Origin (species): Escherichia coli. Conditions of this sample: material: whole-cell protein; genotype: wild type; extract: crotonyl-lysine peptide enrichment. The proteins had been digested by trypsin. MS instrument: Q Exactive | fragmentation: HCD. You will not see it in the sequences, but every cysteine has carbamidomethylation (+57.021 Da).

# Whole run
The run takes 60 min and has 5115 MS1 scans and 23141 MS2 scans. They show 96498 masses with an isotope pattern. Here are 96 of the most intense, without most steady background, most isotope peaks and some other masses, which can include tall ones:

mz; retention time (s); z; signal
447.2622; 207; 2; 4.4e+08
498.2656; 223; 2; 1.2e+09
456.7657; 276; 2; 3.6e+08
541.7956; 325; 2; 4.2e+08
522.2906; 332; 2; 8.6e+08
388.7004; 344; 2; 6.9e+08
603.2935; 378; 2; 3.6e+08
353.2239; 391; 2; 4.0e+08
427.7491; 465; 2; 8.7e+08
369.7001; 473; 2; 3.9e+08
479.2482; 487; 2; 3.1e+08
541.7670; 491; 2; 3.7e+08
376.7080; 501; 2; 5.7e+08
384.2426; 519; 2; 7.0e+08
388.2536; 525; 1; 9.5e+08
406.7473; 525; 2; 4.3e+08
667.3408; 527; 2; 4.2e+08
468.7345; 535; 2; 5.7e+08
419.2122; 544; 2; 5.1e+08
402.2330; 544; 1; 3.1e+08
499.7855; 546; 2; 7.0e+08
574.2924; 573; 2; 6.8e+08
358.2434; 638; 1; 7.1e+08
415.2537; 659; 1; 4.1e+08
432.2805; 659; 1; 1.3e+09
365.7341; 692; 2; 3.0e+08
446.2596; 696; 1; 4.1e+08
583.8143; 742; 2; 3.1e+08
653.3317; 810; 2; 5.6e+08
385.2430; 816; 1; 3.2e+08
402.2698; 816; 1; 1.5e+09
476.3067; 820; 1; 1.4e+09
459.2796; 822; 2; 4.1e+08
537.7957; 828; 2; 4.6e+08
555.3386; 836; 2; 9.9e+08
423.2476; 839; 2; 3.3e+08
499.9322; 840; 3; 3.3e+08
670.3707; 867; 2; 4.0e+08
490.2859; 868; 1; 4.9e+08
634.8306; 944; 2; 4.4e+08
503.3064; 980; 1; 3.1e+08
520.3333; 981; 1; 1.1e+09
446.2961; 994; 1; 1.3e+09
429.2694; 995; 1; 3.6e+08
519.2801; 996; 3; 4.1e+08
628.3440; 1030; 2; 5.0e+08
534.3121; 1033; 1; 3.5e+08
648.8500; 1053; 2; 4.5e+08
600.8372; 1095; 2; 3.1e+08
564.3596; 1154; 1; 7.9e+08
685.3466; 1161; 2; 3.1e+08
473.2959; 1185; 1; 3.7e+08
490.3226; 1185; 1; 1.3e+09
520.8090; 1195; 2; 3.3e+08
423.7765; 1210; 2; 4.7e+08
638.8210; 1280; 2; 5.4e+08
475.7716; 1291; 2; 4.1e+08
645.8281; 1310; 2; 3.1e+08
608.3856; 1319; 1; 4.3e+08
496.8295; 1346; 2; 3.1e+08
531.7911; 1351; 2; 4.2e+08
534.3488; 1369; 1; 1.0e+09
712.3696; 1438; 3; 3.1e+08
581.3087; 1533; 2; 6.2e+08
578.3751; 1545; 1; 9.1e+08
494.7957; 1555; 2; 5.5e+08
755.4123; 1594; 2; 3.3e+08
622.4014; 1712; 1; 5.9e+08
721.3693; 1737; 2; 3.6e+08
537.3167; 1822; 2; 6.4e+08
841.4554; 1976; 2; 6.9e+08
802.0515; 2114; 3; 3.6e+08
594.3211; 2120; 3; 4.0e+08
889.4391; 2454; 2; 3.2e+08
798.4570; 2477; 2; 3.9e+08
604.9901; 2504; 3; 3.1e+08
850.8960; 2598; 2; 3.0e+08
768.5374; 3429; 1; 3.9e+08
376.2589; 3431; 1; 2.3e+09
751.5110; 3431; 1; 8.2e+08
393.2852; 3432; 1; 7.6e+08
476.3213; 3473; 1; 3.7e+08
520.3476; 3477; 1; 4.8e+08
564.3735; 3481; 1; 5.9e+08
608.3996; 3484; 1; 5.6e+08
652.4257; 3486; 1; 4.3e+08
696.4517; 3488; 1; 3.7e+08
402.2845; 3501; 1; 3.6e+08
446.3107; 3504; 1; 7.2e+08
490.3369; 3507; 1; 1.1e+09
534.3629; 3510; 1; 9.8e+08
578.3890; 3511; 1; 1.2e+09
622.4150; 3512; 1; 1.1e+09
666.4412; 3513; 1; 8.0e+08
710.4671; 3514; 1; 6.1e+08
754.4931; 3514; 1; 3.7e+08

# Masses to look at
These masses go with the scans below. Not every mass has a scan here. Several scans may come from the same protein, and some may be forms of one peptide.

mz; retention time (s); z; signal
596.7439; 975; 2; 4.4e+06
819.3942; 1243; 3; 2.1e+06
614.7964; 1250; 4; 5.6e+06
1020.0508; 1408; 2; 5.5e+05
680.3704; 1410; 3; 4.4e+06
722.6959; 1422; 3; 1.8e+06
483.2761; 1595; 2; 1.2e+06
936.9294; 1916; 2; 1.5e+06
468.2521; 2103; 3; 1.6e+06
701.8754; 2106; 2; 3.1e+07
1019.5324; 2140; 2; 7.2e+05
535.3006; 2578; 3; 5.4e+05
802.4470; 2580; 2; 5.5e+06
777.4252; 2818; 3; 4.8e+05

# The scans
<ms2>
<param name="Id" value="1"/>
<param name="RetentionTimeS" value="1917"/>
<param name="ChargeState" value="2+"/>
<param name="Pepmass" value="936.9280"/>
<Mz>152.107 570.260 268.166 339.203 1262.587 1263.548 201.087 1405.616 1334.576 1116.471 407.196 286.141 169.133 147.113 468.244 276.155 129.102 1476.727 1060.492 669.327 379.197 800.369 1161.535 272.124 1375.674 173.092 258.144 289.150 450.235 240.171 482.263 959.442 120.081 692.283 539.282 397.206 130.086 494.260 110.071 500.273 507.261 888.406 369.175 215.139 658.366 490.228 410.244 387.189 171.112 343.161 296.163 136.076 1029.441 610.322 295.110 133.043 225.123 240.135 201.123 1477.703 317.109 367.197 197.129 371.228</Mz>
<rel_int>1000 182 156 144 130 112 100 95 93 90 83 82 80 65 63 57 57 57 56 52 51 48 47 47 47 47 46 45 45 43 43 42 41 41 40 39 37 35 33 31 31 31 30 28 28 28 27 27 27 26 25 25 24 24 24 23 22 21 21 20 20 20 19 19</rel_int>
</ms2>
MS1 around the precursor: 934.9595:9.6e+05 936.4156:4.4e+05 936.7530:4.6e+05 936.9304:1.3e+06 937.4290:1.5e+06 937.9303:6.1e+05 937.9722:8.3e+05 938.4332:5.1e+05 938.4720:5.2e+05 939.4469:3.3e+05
Peak identities: y1 147.113, y2 276.155, y3 407.196, y4 570.260, y5 669.327, y6 800.369, y8 1029.441, y9 1116.471, y10 1263.548, y11 1334.576, y12 1405.616, b2 201.087, b3 272.124, b4 468.244, b5 539.282, b6 610.322, y1-18 129.102, y1-17 130.086, y2-18 258.144, b4-18 450.235, a2 173.092, internal SND 317.109, internal AK[Crotonyl]A 339.203, internal EAK[Crotonyl]-18 379.197, internal EAK[Crotonyl] 397.206, immonium F 120.081, immonium Y 136.076
Peptide: AEAK[Crotonyl]AAFSNDMVYMEK [very strong]

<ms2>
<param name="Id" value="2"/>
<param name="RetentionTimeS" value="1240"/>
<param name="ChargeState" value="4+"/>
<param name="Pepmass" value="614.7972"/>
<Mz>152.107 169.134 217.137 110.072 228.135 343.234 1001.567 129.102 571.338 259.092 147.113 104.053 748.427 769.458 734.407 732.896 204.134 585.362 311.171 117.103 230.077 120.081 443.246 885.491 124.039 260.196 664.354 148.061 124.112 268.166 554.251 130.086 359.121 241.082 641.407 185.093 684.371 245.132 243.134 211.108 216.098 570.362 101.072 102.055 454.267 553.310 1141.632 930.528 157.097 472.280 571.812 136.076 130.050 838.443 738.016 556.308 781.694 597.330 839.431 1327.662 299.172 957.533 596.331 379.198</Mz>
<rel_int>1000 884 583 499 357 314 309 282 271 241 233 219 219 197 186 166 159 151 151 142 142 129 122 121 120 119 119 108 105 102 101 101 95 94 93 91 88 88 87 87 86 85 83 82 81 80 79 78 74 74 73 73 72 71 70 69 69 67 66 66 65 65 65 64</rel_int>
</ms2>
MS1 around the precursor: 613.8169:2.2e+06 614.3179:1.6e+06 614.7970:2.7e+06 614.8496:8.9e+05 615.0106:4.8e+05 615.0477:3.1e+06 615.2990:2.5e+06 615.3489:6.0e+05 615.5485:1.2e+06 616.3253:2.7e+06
Peak identities: y1 147.113, y2 343.234, y3 472.280, y4 585.362, y5 748.427, y6 885.491, y6^2 443.246, y11^2 664.354, y18^3 738.016, y19^3 781.694, b2 245.132, y1-18 129.102, y1-17 130.086, y3-18 454.267, a2 217.137, internal GGT 216.098, internal NDE 359.121, immonium Q 101.072, immonium E 102.055, immonium M 104.053, immonium H 110.072, immonium F 120.081, immonium Y 136.076
Peptide: IMNDENFQHGGTNIHYLEK[Crotonyl]K [very strong]

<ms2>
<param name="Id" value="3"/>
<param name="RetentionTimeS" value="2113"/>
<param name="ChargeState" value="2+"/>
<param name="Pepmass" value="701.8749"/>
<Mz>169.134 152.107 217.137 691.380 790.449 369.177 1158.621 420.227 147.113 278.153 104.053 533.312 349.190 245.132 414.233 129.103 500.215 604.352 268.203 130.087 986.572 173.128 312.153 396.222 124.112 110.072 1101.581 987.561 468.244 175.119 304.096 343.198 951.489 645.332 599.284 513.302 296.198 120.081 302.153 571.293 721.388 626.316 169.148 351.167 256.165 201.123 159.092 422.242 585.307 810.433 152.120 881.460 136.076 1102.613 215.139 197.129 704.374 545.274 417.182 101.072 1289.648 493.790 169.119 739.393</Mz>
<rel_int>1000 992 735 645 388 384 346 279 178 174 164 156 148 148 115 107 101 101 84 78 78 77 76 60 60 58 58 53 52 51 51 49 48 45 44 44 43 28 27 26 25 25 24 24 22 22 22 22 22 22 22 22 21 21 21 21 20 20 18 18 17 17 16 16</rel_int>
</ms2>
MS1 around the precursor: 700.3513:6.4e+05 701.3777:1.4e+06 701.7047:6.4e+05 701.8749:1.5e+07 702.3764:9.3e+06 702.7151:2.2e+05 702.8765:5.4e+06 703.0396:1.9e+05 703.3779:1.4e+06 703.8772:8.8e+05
Peak identities: y1 147.113, y2 278.153, y3 349.190, y4 420.227, y5 533.312, y6 604.352, y7 691.380, y8 790.449, y9 986.572, y9^2 493.790, y11 1158.621, y12 1289.648, y12^2 645.332, b2 245.132, b3 302.153, b4 417.182, y1-18 129.103, y1-17 130.087, y11-17^2 571.293, a2 217.137, internal AIA 256.165, internal K[Crotonyl]V-28 268.203, internal K[Crotonyl]V 296.198, internal MGD 304.096, internal DK[Crotonyl] 312.153, internal SAIA 343.198, internal GDK[Crotonyl] 369.177, internal GDK[Crotonyl]V 468.244, internal MGDK[Crotonyl] 500.215, immonium M 104.053
Peptide: LMGDK[Crotonyl]VSAIAAMK [very strong]

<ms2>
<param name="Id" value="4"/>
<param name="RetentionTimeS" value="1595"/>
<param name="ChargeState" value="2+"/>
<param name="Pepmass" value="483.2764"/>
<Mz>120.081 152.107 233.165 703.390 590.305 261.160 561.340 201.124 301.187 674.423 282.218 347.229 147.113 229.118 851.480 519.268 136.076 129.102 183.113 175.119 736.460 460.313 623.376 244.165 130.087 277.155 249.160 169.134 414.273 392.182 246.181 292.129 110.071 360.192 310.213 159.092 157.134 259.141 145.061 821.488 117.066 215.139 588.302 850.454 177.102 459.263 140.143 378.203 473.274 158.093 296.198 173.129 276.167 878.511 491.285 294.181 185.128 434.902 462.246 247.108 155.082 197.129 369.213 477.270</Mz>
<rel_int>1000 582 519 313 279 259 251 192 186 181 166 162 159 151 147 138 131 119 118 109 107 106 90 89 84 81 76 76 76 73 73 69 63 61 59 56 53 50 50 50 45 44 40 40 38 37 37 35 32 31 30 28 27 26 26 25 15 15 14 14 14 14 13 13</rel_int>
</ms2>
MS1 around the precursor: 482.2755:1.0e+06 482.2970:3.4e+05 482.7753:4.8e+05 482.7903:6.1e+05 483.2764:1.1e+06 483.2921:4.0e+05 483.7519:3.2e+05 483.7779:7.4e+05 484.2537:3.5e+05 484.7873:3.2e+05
Peak identities: y1 147.113, y2 244.165, y3 301.187, y4 414.273, y5 561.340, y6 674.423, y7 821.488, y8 878.511, b2 145.061, b3 292.129, y1-18 129.102, y1-17 130.087, a2 117.066, immonium F 120.081
Peptide: SGFIFIGPK [very strong]
Probable second peptide in the scan: LDLYITVK (2+, m/z 482.79): b2 229.118, y2 246.181, y3 347.229, y4 460.313, y5 623.376, y6 736.460

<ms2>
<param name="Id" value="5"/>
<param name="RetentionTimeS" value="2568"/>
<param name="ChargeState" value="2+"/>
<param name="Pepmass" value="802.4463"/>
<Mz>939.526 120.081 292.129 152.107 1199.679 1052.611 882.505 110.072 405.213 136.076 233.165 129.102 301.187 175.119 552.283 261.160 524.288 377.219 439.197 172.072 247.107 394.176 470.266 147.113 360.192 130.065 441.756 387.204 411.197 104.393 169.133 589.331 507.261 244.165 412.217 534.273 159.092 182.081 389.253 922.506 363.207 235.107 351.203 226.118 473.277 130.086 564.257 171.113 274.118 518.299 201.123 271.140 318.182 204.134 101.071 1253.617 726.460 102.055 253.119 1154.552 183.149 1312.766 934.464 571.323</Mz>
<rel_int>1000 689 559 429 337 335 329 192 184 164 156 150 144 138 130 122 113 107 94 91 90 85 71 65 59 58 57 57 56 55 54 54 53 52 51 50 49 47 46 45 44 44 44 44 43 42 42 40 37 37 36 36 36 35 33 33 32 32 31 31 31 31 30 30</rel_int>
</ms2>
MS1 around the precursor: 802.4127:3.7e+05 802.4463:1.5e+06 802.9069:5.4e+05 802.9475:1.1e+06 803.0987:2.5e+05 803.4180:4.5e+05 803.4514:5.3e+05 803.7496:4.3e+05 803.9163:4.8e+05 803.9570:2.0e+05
Compared with scan 4, the neutral mass is about 638.34 Da heavier. Shared peaks include scan 4's b3. Shifted by that mass: scan 4's y2 to 882.505 (y7 here), y3 to 939.526 (y8 here), y4 to 1052.611 (y9 here), y5 to 1199.679 (y10 here), y6 to 1312.766 (y11 here).
Peak identities: y1 175.119, y3 389.253, y4 518.299, y5 589.331, y7 882.505, y7^2 441.756, y8 939.526, y8^2 470.266, y9 1052.611, y10 1199.679, y11 1312.766, b3 292.129, b4 405.213, b5 552.283, y5-18 571.323, y8-17 922.506, b3-18 274.118, b4-18 387.204, b5-18 534.273, a4 377.219, a5 524.288, internal IG 171.113, internal FI-28 233.165, internal FI 261.160, internal GFI 318.182, internal GPK[Crotonyl] 351.203, immonium E 102.055, immonium F 120.081
Peptide: SGFIFIGPK[Crotonyl]AETIR [very strong]

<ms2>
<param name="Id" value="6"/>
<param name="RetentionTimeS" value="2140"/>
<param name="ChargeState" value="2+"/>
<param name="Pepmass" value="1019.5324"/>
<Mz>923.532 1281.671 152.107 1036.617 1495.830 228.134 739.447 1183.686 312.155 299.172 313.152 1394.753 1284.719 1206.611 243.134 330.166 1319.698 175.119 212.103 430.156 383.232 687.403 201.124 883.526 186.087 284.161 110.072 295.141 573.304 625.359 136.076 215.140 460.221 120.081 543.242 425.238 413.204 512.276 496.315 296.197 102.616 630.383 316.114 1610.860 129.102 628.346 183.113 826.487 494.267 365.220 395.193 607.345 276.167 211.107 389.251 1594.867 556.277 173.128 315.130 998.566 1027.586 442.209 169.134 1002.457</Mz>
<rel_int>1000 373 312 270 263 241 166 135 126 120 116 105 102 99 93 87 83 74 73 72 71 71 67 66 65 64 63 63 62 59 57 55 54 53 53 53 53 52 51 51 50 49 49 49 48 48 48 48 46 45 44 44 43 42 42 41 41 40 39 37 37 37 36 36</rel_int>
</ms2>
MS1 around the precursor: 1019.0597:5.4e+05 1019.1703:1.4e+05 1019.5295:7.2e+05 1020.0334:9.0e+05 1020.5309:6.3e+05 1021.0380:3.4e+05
Peak identities: y1 175.119, y2 276.167, y3 389.251, y6 739.447, y7 826.487, y8 923.532, y9 1036.617, y10 1183.686, y13 1495.830, y14 1610.860, b2 228.134, b3 299.172, b5 543.242, b9 1002.457, b2-17 211.107, internal NA 186.087, internal PN 212.103, internal IT 215.140, internal PNT-18 295.141, internal PNT 313.152, internal NAE 315.130, internal AED 316.114, internal NAED 430.156, internal PNTF 460.221, internal PNTFL 573.304, immonium F 120.081
Peptide: INAEDPNTFLPSPGK[Crotonyl]ITR [very strong]

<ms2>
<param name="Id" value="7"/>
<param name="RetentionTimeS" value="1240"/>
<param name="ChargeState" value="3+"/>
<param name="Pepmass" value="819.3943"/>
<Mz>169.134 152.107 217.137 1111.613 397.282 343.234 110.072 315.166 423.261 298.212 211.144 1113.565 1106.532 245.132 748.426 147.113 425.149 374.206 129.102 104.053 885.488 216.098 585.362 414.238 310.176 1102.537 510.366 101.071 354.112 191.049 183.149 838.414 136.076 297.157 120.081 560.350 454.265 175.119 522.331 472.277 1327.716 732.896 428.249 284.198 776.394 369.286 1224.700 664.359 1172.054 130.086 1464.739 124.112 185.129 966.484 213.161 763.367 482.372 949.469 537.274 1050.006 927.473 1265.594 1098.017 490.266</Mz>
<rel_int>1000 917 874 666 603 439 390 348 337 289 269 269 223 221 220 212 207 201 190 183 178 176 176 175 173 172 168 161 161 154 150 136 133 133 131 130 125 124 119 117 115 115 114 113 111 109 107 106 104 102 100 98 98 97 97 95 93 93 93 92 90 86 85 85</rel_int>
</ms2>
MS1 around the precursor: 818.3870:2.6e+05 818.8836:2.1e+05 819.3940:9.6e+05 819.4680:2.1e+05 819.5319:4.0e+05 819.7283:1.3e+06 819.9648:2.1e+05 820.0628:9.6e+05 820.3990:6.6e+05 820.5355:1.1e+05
The same neutral mass as scan 2, at another charge and at about the same time. The peaks in common include scan 2's b2, y1, y2, y3, y4, y5, y6 and y11^2.
Peak identities: y1 147.113, y2 343.234, y3 472.277, y4 585.362, y5 748.426, y6 885.488, y11 1327.716, y11^2 664.359, y12 1464.739, y12^2 732.896, y15^2 927.473, y18^2 1106.532, y19^2 1172.054, b2 245.132, y1-18 129.102, y1-17 130.086, y3-18 454.265, y18-17^2 1098.017, a2 217.137, internal GGT 216.098, immonium Q 101.071, immonium M 104.053, immonium H 110.072, immonium F 120.081, immonium Y 136.076
Peptide: IMNDENFQHGGTNIHYLEK[Crotonyl]K [very strong]

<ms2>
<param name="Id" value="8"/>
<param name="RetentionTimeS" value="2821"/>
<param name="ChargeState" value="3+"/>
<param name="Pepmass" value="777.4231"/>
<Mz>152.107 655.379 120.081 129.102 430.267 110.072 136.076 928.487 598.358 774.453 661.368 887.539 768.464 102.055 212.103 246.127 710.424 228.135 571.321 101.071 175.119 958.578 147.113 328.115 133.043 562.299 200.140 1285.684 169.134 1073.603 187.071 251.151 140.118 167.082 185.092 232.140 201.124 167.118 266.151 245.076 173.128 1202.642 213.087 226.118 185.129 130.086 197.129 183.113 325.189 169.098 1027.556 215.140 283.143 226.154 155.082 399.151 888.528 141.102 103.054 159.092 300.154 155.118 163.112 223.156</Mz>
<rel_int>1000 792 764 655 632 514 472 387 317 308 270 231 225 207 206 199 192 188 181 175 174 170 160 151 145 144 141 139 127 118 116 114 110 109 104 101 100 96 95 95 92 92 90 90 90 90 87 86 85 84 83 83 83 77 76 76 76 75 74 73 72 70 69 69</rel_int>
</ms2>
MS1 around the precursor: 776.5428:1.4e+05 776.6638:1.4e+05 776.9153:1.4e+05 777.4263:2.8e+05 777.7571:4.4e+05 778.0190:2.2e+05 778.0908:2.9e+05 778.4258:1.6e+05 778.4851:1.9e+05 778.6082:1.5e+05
Peak identities: y1 147.113, y4 430.267, y6 598.358, y7 655.379, y8 768.464, y9 928.487, y10 1027.556, b4 562.299, b5 661.368, b6 774.453, b7 887.539, b8 958.578, b9 1073.603, b10 1202.642, y1-18 129.102, y1-17 130.086, b11-18 1285.684, a2 201.124, internal GPA 226.118, internal PAP 266.151, internal LAD 300.154, immonium E 102.055, immonium H 110.072, immonium C(cam) 133.043
Peptide: DLK[Crotonyl]HVLLADETVCIGPAPSVK [very strong]

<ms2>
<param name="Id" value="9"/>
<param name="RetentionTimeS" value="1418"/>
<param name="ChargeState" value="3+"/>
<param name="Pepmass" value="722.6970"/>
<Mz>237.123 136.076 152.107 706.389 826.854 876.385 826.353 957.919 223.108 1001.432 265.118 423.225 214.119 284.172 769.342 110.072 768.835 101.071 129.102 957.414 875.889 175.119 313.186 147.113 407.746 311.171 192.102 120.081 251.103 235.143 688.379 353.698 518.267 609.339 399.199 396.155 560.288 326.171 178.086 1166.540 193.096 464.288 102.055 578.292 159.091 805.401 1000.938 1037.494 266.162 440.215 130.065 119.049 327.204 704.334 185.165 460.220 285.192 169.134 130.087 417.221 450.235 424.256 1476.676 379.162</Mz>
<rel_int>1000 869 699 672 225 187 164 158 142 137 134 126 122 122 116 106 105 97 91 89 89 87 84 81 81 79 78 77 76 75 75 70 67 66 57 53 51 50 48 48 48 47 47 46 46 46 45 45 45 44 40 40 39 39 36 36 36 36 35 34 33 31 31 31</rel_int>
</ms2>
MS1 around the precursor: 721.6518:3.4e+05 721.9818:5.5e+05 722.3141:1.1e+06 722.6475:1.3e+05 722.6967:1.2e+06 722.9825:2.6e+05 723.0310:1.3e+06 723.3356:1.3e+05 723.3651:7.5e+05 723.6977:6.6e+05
Peak identities: y1 147.113, y2 284.172, y3 399.199, y5 609.339, y6 706.389, y6^2 353.698, y9 1037.494, y10 1166.540, b2 265.118, b4 379.162, y1-18 129.102, y1-17 130.087, y2-18 266.162, y6-18 688.379, b5-18 460.220, a2 237.123, internal GGV 214.119, internal NK[Crotonyl] 311.171, internal GGVV 313.186, internal K[Crotonyl]E 326.171, internal VLN 327.204, internal DPPI 423.225, internal LNK[Crotonyl] 424.256, internal NK[Crotonyl]E 440.215, immonium E 102.055, immonium H 110.072, immonium Y 136.076
Peptide: TYGGVVLNK[Crotonyl]EESDPPIDHK [very strong]

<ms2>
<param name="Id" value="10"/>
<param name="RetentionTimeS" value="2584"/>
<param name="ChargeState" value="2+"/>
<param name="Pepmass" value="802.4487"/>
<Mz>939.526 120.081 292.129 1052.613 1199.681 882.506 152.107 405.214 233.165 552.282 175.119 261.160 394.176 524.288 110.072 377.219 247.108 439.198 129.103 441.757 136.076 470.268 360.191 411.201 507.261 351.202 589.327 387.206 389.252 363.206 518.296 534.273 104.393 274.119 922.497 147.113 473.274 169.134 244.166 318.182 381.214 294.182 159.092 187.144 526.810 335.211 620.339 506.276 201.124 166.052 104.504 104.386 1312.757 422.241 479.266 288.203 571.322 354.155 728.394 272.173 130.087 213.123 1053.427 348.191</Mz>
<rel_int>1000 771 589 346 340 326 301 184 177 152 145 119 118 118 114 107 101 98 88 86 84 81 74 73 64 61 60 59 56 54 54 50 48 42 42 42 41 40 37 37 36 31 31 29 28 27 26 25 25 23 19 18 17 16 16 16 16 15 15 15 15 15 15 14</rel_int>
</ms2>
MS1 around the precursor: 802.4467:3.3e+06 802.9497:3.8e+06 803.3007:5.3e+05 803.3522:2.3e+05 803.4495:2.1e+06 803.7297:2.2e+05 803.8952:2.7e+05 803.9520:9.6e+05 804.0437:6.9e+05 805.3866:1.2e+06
Same precursor as scan 5 and at about the same time. Shared peaks include scan 5's y5, y7, y7^2, y8, y8^2, y9, y10 and y11.
Peak identities: y1 175.119, y2 288.203, y3 389.252, y4 518.296, y5 589.327, y7 882.506, y7^2 441.757, y8 939.526, y8^2 470.268, y9 1052.613, y9^2 526.810, y10 1199.681, y11 1312.757, b3 292.129, b4 405.214, b5 552.282, y5-18 571.322, y8-17 922.497, b3-18 274.119, b4-18 387.206, b5-18 534.273, a4 377.219, a5 524.288, internal FI-28 233.165, internal FI 261.160, internal PK[Crotonyl] 294.182, internal GFI 318.182, internal GPK[Crotonyl] 351.202, internal GPK[Crotonyl]A 422.241, immonium F 120.081
Peptide: SGFIFIGPK[Crotonyl]AETIR [very strong]

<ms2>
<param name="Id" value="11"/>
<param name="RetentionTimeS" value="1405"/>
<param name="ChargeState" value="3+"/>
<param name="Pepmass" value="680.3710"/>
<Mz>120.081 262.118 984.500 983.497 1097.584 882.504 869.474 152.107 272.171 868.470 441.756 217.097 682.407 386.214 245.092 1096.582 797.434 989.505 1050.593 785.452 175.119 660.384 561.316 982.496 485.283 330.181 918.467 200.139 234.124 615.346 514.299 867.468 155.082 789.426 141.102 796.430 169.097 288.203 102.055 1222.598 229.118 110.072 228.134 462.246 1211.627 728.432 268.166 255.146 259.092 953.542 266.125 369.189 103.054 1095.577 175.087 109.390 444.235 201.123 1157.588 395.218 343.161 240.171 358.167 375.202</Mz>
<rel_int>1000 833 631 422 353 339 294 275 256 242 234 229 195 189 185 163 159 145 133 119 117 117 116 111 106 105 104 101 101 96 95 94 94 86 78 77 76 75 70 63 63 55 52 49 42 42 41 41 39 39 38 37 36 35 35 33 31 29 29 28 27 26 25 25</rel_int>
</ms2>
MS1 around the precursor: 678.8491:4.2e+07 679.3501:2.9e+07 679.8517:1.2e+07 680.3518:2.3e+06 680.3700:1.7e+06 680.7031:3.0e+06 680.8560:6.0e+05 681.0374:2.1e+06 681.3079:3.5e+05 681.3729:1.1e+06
Peak identities: y1 175.119, y2 288.203, y4 514.299, y5 615.346, y6 728.432, y7 785.452, y8 882.504, y8^2 441.756, y9 953.542, y10 1050.593, b2 266.125, b3 462.246, b4 561.316, b5 660.384, b6 789.426, b6^2 395.218, b7 918.467, b8 989.505, b10 1157.588, b3-18 444.235, b6-18^2 386.214, internal PGI 268.166, immonium E 102.055, immonium H 110.072
Peptide: HQK[Crotonyl]VVEEAPAPGITPELR [very strong]

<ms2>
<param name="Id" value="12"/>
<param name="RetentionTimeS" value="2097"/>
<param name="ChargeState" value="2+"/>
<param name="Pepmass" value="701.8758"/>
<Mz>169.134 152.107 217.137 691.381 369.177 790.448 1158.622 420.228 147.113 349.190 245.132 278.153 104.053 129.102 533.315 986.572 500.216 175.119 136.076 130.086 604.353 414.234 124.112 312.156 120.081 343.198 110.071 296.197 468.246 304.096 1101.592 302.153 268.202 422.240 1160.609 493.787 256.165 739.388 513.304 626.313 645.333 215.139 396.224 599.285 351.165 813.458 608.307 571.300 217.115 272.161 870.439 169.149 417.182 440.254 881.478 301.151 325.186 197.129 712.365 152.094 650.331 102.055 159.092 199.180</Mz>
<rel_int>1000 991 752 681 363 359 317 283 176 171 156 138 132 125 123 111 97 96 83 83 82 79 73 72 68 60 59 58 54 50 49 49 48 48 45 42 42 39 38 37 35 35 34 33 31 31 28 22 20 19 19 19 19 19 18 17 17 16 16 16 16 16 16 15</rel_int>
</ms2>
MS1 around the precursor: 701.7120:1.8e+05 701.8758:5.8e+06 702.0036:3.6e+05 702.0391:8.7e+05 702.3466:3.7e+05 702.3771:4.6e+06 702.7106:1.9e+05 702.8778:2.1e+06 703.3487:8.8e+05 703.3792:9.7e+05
Same precursor as scan 3 and at about the same time. Shared peaks include scan 3's y5, y6, y7, y8, y9, y9^2, y11 and y12^2.
Peak identities: y1 147.113, y2 278.153, y3 349.190, y4 420.228, y5 533.315, y6 604.353, y7 691.381, y8 790.448, y9 986.572, y9^2 493.787, y10 1101.592, y11 1158.622, y12^2 645.333, b2 245.132, b3 302.153, b4 417.182, b6 712.365, b8 870.439, y1-18 129.102, y1-17 130.086, y11-17^2 571.300, a2 217.137, internal AIA 256.165, internal K[Crotonyl]V-28 268.202, internal SAI 272.161, internal K[Crotonyl]V 296.197, internal MGD 304.096, internal DK[Crotonyl] 312.156, internal SAIA 343.198, internal GDK[Crotonyl] 369.177, internal GDK[Crotonyl]V 468.246, internal MGDK[Crotonyl] 500.216, immonium M 104.053
Peptide: LMGDK[Crotonyl]VSAIAAMK [very strong]

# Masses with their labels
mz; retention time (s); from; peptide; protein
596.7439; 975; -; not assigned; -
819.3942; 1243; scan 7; IMNDENFQHGGTNIHYLEK[Crotonyl]K; accC
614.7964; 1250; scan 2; IMNDENFQHGGTNIHYLEK[Crotonyl]K; accC
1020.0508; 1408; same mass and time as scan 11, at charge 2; HQK[Crotonyl]VVEEAPAPGITPELR; accC
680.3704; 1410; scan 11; HQK[Crotonyl]VVEEAPAPGITPELR; accC
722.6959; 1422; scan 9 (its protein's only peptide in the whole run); TYGGVVLNK[Crotonyl]EESDPPIDHK; srlR (rests on one peptide)
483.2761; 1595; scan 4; SGFIFIGPK; accC
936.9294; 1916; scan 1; AEAK[Crotonyl]AAFSNDMVYMEK; accC
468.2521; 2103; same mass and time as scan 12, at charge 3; LMGDK[Crotonyl]VSAIAAMK; accC
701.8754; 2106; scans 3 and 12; LMGDK[Crotonyl]VSAIAAMK; accC
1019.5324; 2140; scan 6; INAEDPNTFLPSPGK[Crotonyl]ITR; accC
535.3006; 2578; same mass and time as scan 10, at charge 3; SGFIFIGPK[Crotonyl]AETIR; accC
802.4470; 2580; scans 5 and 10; SGFIFIGPK[Crotonyl]AETIR; accC
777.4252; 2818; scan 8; DLK[Crotonyl]HVLLADETVCIGPAPSVK; accC

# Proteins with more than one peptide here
- Scans 1, 2, 3, 4, 5, 6, 7, 8, 10, 11 and 12: 8 peptides of Biotin carboxylase (accC, Q8X9B6). These scans cover residues 38-58, 98-124, 187-202, 236-253, 339-356 and 424-443 of its 449 residues.